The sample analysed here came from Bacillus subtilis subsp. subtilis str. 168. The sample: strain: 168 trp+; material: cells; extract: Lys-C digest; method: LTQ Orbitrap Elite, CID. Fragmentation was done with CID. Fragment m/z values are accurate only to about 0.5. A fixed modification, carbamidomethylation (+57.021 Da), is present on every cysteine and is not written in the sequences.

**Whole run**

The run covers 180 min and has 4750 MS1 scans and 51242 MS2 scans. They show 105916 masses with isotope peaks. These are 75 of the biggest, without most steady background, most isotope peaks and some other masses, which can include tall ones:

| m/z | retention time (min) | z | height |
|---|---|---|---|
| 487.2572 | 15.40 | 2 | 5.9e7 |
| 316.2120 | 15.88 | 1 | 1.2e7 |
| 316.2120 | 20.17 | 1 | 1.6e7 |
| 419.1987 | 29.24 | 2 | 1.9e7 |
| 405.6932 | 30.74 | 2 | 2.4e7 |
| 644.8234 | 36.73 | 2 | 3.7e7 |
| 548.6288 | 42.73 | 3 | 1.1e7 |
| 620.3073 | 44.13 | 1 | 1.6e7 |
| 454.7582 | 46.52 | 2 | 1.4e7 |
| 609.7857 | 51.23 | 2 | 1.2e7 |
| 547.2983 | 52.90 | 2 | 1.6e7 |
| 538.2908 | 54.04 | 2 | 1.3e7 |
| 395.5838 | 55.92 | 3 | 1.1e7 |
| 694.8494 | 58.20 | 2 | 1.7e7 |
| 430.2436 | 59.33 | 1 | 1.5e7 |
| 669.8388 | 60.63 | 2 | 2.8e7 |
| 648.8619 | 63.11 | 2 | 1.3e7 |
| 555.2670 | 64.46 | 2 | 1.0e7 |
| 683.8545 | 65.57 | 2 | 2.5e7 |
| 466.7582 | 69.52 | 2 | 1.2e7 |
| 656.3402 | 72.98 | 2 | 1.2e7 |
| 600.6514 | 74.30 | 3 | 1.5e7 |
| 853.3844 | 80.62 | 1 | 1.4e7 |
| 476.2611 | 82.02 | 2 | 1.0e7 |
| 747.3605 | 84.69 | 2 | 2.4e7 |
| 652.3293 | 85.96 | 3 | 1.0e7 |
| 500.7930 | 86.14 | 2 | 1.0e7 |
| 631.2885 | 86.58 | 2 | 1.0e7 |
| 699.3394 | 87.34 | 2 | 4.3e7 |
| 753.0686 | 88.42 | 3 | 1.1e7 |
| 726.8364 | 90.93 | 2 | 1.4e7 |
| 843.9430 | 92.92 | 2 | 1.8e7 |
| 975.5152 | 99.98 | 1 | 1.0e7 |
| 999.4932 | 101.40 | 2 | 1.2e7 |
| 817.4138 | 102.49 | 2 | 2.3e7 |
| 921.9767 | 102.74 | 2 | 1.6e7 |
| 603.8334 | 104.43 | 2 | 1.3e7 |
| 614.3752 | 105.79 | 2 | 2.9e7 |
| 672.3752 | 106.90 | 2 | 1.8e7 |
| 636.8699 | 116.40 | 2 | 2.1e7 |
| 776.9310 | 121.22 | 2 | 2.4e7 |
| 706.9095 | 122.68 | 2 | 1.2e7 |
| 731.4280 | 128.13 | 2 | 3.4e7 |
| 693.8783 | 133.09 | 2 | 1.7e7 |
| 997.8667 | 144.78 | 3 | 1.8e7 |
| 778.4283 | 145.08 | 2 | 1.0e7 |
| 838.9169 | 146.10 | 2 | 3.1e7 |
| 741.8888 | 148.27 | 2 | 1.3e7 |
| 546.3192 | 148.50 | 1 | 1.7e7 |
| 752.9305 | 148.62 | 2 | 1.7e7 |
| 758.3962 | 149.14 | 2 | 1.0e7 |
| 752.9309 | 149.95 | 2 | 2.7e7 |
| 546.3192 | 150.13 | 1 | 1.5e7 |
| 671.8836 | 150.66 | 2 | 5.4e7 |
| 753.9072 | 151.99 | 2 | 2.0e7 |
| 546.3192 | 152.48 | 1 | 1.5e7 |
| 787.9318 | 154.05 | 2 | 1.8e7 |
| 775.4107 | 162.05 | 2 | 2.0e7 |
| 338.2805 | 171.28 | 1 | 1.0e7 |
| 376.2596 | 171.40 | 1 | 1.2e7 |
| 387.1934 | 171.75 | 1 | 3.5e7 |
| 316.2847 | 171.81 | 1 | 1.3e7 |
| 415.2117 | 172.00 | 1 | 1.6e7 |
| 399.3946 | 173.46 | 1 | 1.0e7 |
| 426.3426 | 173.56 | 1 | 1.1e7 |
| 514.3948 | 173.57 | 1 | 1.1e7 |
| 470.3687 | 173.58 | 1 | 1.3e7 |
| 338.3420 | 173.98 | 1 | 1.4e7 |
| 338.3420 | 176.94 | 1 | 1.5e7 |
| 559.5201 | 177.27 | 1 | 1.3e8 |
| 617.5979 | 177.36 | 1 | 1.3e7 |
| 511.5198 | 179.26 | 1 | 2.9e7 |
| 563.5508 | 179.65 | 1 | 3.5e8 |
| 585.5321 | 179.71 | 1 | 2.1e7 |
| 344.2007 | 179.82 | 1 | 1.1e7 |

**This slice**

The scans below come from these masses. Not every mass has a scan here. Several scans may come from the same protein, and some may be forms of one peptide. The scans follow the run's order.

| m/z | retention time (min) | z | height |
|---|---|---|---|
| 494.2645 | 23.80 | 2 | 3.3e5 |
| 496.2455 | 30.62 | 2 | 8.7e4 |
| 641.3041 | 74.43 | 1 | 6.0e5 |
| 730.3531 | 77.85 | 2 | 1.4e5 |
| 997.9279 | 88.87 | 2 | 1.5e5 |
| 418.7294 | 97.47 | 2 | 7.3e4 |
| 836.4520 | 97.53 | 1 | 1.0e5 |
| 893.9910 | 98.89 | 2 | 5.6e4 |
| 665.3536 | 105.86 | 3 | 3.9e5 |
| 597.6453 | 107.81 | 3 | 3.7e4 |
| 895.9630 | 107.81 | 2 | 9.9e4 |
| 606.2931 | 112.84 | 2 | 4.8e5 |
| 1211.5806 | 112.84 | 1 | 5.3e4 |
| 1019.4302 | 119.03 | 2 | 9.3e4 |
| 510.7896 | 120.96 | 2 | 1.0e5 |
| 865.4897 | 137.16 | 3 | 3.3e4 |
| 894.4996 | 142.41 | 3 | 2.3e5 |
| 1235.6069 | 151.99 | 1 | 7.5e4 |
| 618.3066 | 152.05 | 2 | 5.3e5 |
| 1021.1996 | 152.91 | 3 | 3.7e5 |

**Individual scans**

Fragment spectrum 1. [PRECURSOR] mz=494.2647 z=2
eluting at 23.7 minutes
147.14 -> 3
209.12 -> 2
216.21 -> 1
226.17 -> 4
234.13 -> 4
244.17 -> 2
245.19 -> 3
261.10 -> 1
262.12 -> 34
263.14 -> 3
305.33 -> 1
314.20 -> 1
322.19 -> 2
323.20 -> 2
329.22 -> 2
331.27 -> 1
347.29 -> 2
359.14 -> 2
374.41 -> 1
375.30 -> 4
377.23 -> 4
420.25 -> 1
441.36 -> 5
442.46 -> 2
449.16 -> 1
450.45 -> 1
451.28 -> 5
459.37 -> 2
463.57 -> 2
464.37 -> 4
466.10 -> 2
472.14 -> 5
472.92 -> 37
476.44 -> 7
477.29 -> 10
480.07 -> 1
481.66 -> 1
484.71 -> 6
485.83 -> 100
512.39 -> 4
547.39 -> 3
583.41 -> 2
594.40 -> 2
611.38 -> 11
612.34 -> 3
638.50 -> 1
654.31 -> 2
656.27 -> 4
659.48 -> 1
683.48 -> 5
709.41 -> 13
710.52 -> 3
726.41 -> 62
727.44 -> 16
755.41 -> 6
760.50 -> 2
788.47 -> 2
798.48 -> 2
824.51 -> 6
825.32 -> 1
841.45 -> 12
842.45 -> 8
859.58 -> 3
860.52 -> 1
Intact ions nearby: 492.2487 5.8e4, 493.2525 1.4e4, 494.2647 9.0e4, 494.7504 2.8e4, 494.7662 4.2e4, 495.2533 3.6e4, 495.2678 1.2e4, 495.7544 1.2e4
Labelled peaks: 147.14 is y1+, 262.12 is y2+, 377.23 is y3+, 547.39 is y5+, 788.47 is y7+, 441.36 is b3+, 512.39 is b4+, 611.38 is b5+, 726.41 is b6+, 841.45 is b7+, 244.17 is y2-H2O+, 245.19 is y2-NH3+, 709.41 is b6-NH3+, 824.51 is b7-NH3+, 583.41 is a5+, 442.46 is b3+ 13C, 612.34 is b5+ 13C, 710.52 is b6-NH3+ 13C, 727.44 is b6+ 13C, 825.32 is b7-NH3+ 13C, 842.45 is b7+ 13C
First choice: [Carbamyl]-RIQAVDDK
Confidence in the match: strong
Could also be: none close

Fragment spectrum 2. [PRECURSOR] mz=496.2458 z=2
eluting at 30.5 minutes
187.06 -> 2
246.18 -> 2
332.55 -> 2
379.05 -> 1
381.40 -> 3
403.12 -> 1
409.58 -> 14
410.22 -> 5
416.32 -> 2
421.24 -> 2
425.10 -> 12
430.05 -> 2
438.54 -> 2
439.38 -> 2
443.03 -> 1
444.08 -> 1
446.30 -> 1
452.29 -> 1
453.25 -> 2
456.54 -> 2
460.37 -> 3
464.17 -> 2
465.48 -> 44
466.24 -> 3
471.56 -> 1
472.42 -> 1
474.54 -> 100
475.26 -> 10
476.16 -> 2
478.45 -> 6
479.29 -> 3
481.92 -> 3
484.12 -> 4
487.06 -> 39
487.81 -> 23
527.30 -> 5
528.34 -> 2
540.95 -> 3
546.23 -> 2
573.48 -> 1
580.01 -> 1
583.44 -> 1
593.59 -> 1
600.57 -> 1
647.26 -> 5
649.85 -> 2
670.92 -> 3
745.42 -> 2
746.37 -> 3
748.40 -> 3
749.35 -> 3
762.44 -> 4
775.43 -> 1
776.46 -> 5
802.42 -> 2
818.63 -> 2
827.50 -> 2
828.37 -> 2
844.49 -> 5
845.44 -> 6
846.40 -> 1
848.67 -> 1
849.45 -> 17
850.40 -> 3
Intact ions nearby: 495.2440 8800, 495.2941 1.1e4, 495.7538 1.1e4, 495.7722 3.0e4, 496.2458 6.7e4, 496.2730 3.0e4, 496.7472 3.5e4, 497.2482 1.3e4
Labelled peaks: 246.18 is y2+, 762.44 is y6+, 849.45 is y7+, 425.10 is y7++, 746.37 is b6+, 845.44 is b7+, 745.42 is y6-NH3+, 487.06 is parent-H2O++, 846.40 is b7+ 13C, 850.40 is y7+ 13C
First choice: [Carbamyl]-VSDTHYVK
Confidence in the match: strong
Could also be: none close

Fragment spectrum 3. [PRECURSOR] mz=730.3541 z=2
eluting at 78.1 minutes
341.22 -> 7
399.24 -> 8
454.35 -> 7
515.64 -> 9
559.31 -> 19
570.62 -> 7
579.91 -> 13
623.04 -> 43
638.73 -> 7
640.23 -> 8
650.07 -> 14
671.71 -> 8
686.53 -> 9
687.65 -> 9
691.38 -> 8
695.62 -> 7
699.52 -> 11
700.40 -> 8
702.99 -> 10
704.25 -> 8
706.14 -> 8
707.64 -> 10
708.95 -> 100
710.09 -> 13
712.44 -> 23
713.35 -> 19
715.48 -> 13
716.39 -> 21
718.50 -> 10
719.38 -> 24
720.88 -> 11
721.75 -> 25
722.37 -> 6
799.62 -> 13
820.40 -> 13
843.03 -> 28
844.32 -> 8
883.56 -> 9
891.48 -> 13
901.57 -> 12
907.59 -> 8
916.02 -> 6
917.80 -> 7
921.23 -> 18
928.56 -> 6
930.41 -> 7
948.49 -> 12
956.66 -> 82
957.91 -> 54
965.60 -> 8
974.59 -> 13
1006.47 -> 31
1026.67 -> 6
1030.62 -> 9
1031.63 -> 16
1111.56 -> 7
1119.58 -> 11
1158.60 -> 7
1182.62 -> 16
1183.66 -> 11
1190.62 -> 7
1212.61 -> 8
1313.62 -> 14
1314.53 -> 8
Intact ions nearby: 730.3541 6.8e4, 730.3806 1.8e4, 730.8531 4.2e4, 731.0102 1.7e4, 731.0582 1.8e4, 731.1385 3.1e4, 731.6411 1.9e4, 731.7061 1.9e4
Labelled peaks: 686.53 is y6+, 1026.67 is y9+, 623.04 is y11++, 948.49 is b9+, 1111.56 is b10+, 1182.62 is b11+, 1313.62 is b12+, 844.32 is b8-NH3+, 930.41 is b9-H2O+, 1183.66 is b11+ 13C, 1314.53 is b12+ 13C
First choice: [Carbamyl]-GDAFALRSSYAMK
Confidence in the match: very weak
Could also be: none close

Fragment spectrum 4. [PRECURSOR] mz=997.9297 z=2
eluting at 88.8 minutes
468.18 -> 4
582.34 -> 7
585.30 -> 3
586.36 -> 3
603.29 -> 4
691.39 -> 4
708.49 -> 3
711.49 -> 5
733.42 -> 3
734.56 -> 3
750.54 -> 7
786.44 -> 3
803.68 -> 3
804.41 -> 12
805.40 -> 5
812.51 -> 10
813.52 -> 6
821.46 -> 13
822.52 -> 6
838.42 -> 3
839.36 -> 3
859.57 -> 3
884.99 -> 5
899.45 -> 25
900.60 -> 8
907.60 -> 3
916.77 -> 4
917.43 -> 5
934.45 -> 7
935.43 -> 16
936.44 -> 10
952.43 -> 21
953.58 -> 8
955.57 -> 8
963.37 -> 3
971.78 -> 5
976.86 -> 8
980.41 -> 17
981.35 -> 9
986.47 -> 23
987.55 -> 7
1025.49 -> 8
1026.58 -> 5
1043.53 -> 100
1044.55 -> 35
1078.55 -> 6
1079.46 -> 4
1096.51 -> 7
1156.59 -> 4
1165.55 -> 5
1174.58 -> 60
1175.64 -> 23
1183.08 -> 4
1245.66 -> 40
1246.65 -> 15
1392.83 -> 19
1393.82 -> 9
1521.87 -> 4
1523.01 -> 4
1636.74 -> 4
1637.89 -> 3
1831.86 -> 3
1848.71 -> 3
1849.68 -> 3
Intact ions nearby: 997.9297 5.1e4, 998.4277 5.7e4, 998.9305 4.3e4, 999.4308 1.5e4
Labelled peaks: 468.18 is y4+, 582.34 is y5+, 711.49 is y6+, 812.51 is y7+, 899.45 is y8+, 986.47 is y9+, 1043.53 is y10+, 1174.58 is y11+, 1245.66 is y12+, 1392.83 is y13+, 1521.87 is y14+, 1636.74 is y15+, 603.29 is b5+, 821.46 is b7+, 952.43 is b8+, 1096.51 is b10+, 1848.71 is b17+, 1025.49 is y10-H2O+, 1156.59 is y11-H2O+, 585.30 is b5-H2O+, 733.42 is b6-NH3+, 804.41 is b7-NH3+, 934.45 is b8-H2O+, 935.43 is b8-NH3+, 1078.55 is b10-H2O+, 1165.55 is b11-H2O+, 1831.86 is b17-NH3+, 805.40 is b7-NH3+ 13C, 813.52 is y7+ 13C, 822.52 is b7+ 13C, 900.60 is y8+ 13C, 936.44 is b8-NH3+ 13C, 953.58 is b8+ 13C, 987.55 is y9+ 13C, 1044.55 is y10+ 13C, 1175.64 is y11+ 13C, 1246.65 is y12+ 13C, 1393.82 is y13+ 13C, 1523.01 is y14+ 13C, 1637.89 is y15+ 13C, 1849.68 is b17+ 13C
First choice: LNMDEFAMGSSTENSAYK
Confidence in the match: very strong
Could also be: none close

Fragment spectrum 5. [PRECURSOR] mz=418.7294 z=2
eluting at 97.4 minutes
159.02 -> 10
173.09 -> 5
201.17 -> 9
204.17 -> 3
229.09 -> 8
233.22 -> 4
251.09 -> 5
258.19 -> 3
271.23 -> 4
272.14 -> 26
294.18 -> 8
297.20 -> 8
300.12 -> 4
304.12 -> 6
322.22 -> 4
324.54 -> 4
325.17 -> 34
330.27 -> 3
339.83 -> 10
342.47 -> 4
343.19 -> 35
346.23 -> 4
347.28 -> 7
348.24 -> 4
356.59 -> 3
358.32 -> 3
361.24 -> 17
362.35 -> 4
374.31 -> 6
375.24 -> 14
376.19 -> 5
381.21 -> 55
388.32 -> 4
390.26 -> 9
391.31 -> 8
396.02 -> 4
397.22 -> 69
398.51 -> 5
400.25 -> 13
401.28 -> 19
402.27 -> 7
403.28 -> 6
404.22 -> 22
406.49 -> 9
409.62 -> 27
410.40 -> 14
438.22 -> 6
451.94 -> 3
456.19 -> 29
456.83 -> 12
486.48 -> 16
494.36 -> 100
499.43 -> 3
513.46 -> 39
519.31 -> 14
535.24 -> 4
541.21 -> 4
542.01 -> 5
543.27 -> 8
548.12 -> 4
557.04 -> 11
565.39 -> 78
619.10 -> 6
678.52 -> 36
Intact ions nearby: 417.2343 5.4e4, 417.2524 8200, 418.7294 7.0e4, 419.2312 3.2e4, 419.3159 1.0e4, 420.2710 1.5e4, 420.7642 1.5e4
Labelled peaks: 294.18 is y2+, 381.21 is y3+, 494.36 is y4+, 565.39 is y5+, 678.52 is y6+, 339.83 is y6++, 159.02 is b1+, 272.14 is b2+, 343.19 is b3+, 456.19 is b4+, 543.27 is b5+, 325.17 is b3-H2O+, 438.22 is b4-H2O+, 409.62 is parent-H2O++
First choice: [Carbamyl]-DLAISFK
Confidence in the match: strong
Could also be: none close

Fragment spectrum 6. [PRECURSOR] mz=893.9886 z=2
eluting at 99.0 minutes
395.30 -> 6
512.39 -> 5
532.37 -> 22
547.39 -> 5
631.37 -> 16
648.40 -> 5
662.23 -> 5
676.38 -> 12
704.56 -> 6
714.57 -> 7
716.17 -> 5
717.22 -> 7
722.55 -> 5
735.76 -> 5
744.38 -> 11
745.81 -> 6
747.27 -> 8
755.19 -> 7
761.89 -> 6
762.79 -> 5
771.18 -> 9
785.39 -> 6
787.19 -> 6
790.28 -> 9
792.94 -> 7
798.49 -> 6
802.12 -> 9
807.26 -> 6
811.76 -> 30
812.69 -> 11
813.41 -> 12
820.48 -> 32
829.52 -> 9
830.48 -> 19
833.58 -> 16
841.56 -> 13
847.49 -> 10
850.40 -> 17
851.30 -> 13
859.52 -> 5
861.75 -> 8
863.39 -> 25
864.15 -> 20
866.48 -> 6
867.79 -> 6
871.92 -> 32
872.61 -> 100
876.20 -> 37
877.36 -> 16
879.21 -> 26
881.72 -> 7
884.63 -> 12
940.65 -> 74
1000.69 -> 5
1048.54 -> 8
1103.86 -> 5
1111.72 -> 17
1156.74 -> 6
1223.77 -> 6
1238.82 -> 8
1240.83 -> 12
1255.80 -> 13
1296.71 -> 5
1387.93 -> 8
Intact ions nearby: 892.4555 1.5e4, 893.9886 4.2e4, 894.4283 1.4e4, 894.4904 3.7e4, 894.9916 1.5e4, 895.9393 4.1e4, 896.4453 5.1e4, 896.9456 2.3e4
Labelled peaks: 532.37 is y4+, 631.37 is y5+, 744.38 is y6+, 940.65 is y8+, 1111.72 is y9+, 1240.83 is y10+, 1387.93 is y11+, 802.12 is y13++, 547.39 is b5+, 676.38 is b6+, 847.49 is b7+, 1156.74 is b10+, 1255.80 is b11+, 771.18 is b13++, 820.48 is b14++, 1223.77 is y10-NH3+, 829.52 is b7-H2O+, 830.48 is b7-NH3+, 1238.82 is b11-NH3+, 811.76 is b14-H2O++, 648.40 is a6+
First choice: LANTFEK[Carbamyl]PVLVREVE
Confidence in the match: strong
Could also be: none close

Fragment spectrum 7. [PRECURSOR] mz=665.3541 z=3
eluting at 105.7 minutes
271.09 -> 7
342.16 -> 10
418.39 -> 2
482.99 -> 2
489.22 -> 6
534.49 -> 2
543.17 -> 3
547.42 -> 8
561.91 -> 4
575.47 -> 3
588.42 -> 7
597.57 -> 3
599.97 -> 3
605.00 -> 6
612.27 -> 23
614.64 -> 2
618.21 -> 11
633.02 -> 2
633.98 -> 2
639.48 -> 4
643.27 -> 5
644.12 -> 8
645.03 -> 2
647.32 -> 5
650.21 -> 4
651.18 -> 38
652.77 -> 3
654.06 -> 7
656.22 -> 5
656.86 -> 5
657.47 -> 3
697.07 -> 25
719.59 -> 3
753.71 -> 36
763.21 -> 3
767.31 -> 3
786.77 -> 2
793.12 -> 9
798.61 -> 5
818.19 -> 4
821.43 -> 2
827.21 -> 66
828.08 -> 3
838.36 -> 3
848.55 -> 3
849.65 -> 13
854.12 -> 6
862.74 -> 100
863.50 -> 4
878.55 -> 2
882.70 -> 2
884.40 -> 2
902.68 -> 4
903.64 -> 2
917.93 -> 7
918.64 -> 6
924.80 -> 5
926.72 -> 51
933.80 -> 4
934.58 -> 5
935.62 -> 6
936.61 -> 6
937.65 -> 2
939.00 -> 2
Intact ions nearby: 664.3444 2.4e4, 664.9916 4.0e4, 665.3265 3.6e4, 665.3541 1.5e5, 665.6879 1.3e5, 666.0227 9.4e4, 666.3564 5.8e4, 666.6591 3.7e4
Labelled peaks: 697.07 is y12++, 753.71 is y13++, 827.21 is y14++, 862.74 is y15++, 926.72 is y16++, 618.21 is y16+++, 271.09 is b2+, 342.16 is b3+, 489.22 is b4+
First choice: [Carbamyl]-VQAFLALDEERARAYAK
Confidence in the match: strong
Could also be: none close

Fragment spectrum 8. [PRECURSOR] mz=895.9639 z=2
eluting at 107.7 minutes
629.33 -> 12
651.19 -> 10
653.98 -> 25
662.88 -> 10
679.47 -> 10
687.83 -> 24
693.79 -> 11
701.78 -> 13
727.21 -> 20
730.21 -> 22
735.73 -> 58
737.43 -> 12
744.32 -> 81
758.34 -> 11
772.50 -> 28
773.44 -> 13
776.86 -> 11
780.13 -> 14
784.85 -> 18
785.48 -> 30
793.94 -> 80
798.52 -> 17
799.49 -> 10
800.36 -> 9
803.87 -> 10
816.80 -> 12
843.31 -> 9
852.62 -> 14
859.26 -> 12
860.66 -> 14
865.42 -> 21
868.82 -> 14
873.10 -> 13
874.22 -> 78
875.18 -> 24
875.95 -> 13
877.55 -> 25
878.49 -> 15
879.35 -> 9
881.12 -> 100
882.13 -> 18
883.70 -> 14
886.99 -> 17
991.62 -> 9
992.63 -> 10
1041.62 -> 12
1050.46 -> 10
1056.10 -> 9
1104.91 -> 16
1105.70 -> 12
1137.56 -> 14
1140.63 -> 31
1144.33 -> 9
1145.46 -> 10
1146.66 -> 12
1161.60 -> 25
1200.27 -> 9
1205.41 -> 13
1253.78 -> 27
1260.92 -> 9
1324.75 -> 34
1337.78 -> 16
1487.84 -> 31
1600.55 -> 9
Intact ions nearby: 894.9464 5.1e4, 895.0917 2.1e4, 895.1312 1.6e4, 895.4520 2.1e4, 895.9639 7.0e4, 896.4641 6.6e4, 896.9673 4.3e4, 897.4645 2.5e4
Labelled peaks: 798.52 is b7+, 1041.62 is b10+, 1140.63 is b11+, 1253.78 is b12+, 1324.75 is b13+, 1487.84 is b14+, 744.32 is b14++, 793.94 is b15++, 886.99 is parent-H2O++, 799.49 is b7+ 13C
First choice: [Carbamyl]-EARAKQAGGEVLAYVW
Confidence in the match: strong
Could also be: none close

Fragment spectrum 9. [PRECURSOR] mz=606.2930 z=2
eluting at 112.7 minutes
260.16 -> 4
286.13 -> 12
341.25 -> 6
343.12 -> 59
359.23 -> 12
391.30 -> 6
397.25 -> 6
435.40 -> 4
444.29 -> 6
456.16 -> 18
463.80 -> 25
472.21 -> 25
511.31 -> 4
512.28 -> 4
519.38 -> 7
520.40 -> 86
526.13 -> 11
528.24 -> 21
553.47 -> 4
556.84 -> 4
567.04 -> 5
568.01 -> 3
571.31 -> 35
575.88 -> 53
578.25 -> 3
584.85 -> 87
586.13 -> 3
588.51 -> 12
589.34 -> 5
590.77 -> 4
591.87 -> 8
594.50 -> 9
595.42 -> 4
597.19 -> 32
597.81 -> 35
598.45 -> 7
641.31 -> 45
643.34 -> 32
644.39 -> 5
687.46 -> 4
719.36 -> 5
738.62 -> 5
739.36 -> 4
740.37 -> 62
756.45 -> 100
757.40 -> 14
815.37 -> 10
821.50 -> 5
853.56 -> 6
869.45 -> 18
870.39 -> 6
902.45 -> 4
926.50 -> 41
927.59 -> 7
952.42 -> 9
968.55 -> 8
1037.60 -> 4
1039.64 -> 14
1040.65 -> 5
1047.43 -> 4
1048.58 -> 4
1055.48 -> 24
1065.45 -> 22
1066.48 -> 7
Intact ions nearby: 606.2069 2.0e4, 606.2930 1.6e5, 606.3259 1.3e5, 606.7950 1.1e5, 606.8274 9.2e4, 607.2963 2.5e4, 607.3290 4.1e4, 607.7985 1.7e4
Labelled peaks: 397.25 is y3+, 526.13 is y4+, 641.31 is y5+, 740.37 is y6+, 853.56 is y7+, 968.55 is y8+, 1055.48 is y9+, 528.24 is y9++, 359.23 is b3+, 472.21 is b4+, 571.31 is b5+, 815.37 is b7+, 902.45 is b8+, 1065.45 is b9+, 341.25 is b3-H2O+, 1047.43 is b9-H2O+, 444.29 is a4+, 597.19 is parent-H2O++, 1066.48 is b9+ 13C
First choice: [Carbamyl]-ISDLVDESYK
Confidence in the match: strong
Could also be: none close

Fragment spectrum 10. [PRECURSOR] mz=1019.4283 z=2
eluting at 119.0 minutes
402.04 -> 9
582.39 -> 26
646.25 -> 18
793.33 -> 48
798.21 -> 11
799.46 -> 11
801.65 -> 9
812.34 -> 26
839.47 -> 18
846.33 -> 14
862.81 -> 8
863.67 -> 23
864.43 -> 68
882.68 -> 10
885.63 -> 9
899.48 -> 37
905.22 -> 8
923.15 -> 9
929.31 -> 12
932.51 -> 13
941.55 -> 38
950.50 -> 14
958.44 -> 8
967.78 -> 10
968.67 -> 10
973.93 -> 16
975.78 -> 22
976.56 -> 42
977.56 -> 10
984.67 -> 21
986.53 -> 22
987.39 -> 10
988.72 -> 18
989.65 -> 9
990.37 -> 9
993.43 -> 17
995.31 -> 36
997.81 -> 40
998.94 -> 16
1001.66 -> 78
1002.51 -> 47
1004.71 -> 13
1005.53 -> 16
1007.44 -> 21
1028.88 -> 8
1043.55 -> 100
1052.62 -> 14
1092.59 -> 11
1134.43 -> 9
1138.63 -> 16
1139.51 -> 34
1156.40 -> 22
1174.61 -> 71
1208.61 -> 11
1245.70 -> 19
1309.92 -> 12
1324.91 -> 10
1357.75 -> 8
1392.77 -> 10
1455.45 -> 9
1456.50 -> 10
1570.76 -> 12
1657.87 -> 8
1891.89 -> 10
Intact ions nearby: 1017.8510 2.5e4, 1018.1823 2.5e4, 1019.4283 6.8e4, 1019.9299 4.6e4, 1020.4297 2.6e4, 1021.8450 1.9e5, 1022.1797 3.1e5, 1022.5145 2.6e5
Relative to scan 4, the neutral mass is about 43.00 Da heavier. The peaks in common include that scan's y5+, y7+, y8+, y9+, y10+, y11+, y12+ and y13+. Shifted by that mass: that scan's b5+ to 646.25, b7+ to 864.43, b8+ to 995.31, b10+ to 1139.51, b17+ to 1891.89.
Labelled peaks: 582.39 is y5+, 812.34 is y7+, 899.48 is y8+, 986.53 is y9+, 1043.55 is y10+, 1174.61 is y11+, 1245.70 is y12+, 1392.77 is y13+, 941.55 is y17++, 646.25 is b5+, 793.33 is b6+, 864.43 is b7+, 995.31 is b8+, 1052.62 is b9+, 1139.51 is b10+, 1456.50 is b13+, 1570.76 is b14+, 1891.89 is b17+, 846.33 is b7-H2O+, 1208.61 is b11-H2O+, 987.39 is y9+ 13C
First choice: [Carbamyl]-LNMDEFAMGSSTENSAYK
Confidence in the match: strong
Could also be: none close

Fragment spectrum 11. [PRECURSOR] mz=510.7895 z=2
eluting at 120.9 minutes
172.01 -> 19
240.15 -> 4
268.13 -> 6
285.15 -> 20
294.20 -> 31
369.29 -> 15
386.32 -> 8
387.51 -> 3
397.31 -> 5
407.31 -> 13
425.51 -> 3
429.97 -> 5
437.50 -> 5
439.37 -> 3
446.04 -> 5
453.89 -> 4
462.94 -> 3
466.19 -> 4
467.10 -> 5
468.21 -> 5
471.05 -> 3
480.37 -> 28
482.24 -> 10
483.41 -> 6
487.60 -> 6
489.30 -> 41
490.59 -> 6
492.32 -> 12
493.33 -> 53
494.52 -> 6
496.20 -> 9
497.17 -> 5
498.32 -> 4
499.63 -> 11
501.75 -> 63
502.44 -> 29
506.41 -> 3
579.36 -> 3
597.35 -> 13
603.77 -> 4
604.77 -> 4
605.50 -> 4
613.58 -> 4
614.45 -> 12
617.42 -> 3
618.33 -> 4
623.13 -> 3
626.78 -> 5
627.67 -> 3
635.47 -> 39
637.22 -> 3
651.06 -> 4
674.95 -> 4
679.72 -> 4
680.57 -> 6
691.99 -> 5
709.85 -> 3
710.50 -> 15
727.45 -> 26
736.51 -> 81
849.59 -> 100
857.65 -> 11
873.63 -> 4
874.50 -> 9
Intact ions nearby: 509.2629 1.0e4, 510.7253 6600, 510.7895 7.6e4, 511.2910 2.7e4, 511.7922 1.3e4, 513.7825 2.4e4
Labelled peaks: 294.20 is y2+, 407.31 is y3+, 506.41 is y4+, 635.47 is y5+, 736.51 is y6+, 849.59 is y7+, 172.01 is b1+, 285.15 is b2+, 386.32 is b3+, 614.45 is b5+, 727.45 is b6+, 874.50 is b7+, 617.42 is y5-H2O+, 268.13 is b2-NH3+, 597.35 is b5-NH3+, 710.50 is b6-NH3+, 501.75 is parent-H2O++
First choice: [Carbamyl]-QITEVLFK
Confidence in the match: strong
Could also be: none close

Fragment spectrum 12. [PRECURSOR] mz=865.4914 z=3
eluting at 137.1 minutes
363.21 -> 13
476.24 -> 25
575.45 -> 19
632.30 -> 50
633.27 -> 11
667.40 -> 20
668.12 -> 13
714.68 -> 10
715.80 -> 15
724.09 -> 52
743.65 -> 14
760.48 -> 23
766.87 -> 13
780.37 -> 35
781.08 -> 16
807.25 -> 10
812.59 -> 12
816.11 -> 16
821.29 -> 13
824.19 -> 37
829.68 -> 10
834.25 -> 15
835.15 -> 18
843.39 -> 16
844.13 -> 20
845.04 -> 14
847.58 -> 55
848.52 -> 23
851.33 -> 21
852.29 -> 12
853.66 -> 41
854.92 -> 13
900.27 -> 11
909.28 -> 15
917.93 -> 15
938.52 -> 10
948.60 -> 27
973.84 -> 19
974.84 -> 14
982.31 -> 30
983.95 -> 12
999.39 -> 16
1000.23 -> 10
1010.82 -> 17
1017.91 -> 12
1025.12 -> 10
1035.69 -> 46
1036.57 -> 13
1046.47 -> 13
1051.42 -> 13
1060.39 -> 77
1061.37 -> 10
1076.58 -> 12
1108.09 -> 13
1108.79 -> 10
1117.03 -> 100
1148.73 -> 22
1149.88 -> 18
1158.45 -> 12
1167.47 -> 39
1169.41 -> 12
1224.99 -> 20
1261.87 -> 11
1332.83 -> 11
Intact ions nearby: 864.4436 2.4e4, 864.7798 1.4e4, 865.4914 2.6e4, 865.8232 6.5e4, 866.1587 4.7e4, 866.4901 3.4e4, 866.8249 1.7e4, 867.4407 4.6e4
Labelled peaks: 363.21 is y3+, 476.24 is y4+, 575.45 is y5+, 760.48 is y7+, 847.58 is y8+, 948.60 is y9+, 1035.69 is y10+, 1148.73 is y11+, 1261.87 is y12+, 1332.83 is y13+, 780.37 is b15++, 824.19 is b16++, 982.31 is b19++, 1010.82 is b20++, 1060.39 is b21++, 1117.03 is b22++, 1167.47 is b23++, 1224.99 is b24++, 909.28 is b18-H2O++, 1158.45 is b23-H2O++, 632.30 is b12++ or y6+, 848.52 is y8+ 13C, 1036.57 is y10+ 13C, 1149.88 is y11+ 13C
First choice: NEVPRVLNGLGIAIISTSQGVLTDK
Confidence in the match: very strong
Could also be: none close

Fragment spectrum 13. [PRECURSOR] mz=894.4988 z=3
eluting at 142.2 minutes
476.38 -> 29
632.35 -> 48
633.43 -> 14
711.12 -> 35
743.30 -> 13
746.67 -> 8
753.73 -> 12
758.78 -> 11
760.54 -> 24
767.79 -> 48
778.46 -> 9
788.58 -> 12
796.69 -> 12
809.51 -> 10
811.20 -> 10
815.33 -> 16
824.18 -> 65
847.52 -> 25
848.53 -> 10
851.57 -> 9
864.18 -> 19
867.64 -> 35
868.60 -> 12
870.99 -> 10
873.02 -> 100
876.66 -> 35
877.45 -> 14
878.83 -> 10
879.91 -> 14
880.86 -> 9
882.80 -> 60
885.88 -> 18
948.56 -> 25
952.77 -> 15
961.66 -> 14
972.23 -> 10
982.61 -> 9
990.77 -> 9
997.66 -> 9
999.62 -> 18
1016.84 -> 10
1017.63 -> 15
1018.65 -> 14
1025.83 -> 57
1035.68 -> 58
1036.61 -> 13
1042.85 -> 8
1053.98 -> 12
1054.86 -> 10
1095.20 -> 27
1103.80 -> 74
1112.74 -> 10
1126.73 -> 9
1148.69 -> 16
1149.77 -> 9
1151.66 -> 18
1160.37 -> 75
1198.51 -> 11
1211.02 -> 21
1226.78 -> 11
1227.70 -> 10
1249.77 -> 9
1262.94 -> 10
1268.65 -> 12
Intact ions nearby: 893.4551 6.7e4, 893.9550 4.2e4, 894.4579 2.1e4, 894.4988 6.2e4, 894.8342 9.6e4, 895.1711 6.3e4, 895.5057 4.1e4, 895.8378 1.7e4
Against scan 12, this peptide measures about 87.02 Da heavier. The peaks in common include scan 12's y4+, y7+, y8+, y9+, y10+ and y11+. Moved by the same mass, divided by the ion's charge: scan 12's b15++ to 824.18 (b16++ here), b16++ to 867.64 (b17++ here), b19++ to 1025.83 (b20++ here), b21++ to 1103.80 (b22++ here), b22++ to 1160.37 (b23++ here).
Labelled peaks: 476.38 is y4+, 632.35 is y6+, 760.54 is y7+, 847.52 is y8+, 948.56 is y9+, 1035.68 is y10+, 1148.69 is y11+, 1126.73 is y22++, 711.12 is b14++, 767.79 is b15++, 824.18 is b16++, 867.64 is b17++, 961.66 is b19++, 1025.83 is b20++, 1103.80 is b22++, 1160.37 is b23++, 1211.02 is b24++, 1017.63 is y10-H2O+, 952.77 is b19-H2O++, 633.43 is y6+ 13C, 848.53 is y8+ 13C, 1036.61 is y10+ 13C, 1149.77 is y11+ 13C
First choice: SNEVPRVLNGLGIAIISTSQGVLTDK
Confidence in the match: very strong
Could also be: none close

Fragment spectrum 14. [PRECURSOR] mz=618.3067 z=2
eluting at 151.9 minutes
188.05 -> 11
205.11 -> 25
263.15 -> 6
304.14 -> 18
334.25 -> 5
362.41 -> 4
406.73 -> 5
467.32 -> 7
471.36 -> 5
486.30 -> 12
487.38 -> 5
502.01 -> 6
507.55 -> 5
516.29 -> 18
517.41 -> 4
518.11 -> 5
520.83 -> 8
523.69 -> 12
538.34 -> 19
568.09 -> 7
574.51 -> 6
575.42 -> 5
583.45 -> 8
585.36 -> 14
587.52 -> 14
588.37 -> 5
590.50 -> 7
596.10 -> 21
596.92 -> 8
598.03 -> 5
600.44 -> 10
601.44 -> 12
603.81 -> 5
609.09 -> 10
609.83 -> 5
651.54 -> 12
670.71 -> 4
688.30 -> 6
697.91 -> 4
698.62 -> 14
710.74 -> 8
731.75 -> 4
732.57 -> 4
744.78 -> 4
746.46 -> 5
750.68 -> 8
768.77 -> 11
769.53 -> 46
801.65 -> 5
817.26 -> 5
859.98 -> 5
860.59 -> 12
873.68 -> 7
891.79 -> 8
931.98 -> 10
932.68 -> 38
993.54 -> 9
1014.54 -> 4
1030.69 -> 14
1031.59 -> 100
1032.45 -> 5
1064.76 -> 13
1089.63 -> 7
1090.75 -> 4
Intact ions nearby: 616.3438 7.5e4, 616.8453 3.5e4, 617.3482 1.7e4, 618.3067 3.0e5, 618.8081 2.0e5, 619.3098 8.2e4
Compared with scan 8, the neutral mass is about 555.31 Da lighter. Moved by the same mass: scan 8's b10+ to 486.30 (b5+ here), b11+ to 585.36 (b6+ here), b12+ to 698.62 (b7+ here), b13+ to 769.53 (b8+ here), b14+ to 932.68 (b9+ here).
Labelled peaks: 205.11 is y1+, 304.14 is y2+, 467.32 is y3+, 538.34 is y4+, 651.54 is y5+, 750.68 is y6+, 993.54 is y9+, 1064.76 is y10+, 486.30 is b5+, 585.36 is b6+, 698.62 is b7+, 769.53 is b8+, 932.68 is b9+, 1031.59 is b10+, 1014.54 is b10-NH3+, 487.38 is b5+ 13C, 1032.45 is b10+ 13C
First choice: [Carbamyl]-QAGGEVLAYVW
Confidence in the match: strong
Could also be: none close

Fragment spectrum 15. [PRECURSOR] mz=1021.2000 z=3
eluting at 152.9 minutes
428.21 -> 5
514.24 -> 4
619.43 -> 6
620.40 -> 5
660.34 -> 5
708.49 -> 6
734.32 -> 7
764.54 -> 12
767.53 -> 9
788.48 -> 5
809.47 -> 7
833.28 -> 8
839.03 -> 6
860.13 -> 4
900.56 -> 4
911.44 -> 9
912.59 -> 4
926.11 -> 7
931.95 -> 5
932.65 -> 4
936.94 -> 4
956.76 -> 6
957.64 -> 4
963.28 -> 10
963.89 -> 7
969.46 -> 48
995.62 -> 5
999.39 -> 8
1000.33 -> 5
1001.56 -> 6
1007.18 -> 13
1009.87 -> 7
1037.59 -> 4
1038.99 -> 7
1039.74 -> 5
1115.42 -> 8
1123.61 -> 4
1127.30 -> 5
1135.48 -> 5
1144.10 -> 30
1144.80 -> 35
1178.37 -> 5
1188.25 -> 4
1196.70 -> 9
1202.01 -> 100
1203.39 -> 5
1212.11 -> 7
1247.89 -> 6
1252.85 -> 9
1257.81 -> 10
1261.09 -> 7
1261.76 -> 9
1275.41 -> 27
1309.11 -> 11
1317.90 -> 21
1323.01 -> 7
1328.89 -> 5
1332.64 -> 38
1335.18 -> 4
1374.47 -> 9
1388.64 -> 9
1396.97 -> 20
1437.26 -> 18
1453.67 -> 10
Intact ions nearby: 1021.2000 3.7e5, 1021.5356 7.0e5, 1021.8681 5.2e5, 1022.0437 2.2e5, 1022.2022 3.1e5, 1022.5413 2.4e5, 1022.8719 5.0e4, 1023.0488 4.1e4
Labelled peaks: 788.48 is y8+, 764.54 is y14++, 1038.99 is y19++, 1144.10 is y21++, 1202.01 is y22++, 1275.41 is y23++, 1332.64 is y24++, 1396.97 is y25++, 1453.67 is y26++, 969.46 is y26+++, 660.34 is b5+, 963.28 is y26-H2O+++, 1007.18 is b17-H2O++
First choice: [Carbamyl]-ILENFDPIYDATVVQRLQDAEAVTIGK
Confidence in the match: very weak
Could also be: none close

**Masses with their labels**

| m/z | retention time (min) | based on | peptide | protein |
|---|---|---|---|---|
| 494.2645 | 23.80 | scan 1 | [Carbamyl]-RIQAVDDK | gatA |
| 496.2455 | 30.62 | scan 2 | [Carbamyl]-VSDTHYVK | oppD |
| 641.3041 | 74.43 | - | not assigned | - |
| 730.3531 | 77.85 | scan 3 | [Carbamyl]-GDAFALRSSYAMK (only a guess) | oppD, if the peptide is right |
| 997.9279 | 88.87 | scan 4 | LNMDEFAMGSSTENSAYK | gatA |
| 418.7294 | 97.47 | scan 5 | [Carbamyl]-DLAISFK | oppD |
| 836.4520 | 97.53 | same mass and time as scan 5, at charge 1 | [Carbamyl]-DLAISFK | oppD |
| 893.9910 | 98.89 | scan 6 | LANTFEK[Carbamyl]PVLVREVE | oppD |
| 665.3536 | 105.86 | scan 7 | [Carbamyl]-VQAFLALDEERARAYAK | gatA |
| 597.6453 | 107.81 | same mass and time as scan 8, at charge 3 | [Carbamyl]-EARAKQAGGEVLAYVW | rpsH |
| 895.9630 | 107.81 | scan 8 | [Carbamyl]-EARAKQAGGEVLAYVW | rpsH |
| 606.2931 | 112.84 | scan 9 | [Carbamyl]-ISDLVDESYK | gatA |
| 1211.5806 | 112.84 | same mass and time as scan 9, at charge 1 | [Carbamyl]-ISDLVDESYK | gatA |
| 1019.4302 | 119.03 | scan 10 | [Carbamyl]-LNMDEFAMGSSTENSAYK | gatA |
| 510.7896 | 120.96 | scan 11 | [Carbamyl]-QITEVLFK | oppD |
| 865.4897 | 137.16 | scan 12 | NEVPRVLNGLGIAIISTSQGVLTDK | rpsH |
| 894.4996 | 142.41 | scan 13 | SNEVPRVLNGLGIAIISTSQGVLTDK | rpsH |
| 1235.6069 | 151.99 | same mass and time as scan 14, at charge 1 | [Carbamyl]-QAGGEVLAYVW | rpsH |
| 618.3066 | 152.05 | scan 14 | [Carbamyl]-QAGGEVLAYVW | rpsH |
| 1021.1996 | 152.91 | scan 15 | [Carbamyl]-ILENFDPIYDATVVQRLQDAEAVTIGK (only a guess) | gatA, if the peptide is right |

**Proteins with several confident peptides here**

- Scans 1, 4, 7, 9 and 10: 4 peptides of Glutamyl-tRNA(Gln) amidotransferase subunit A (gatA, O06491). These scans cover residues 22-56 and 122-139 of its 485 residues. Scan 15 may belong here too.
- Scans 2, 5, 6 and 11: 4 peptides of Oligopeptide transport ATP-binding protein OppD (oppD, P24136). These scans cover residues 12-18, 116-123, 313-320 and 344-358 of its 358 residues. Scan 3 may belong here too.
- Scans 8, 12, 13 and 14: 4 peptides of Small ribosomal subunit protein uS8 (rpsH, P12879). These scans cover residues 91-132 of its 132 residues.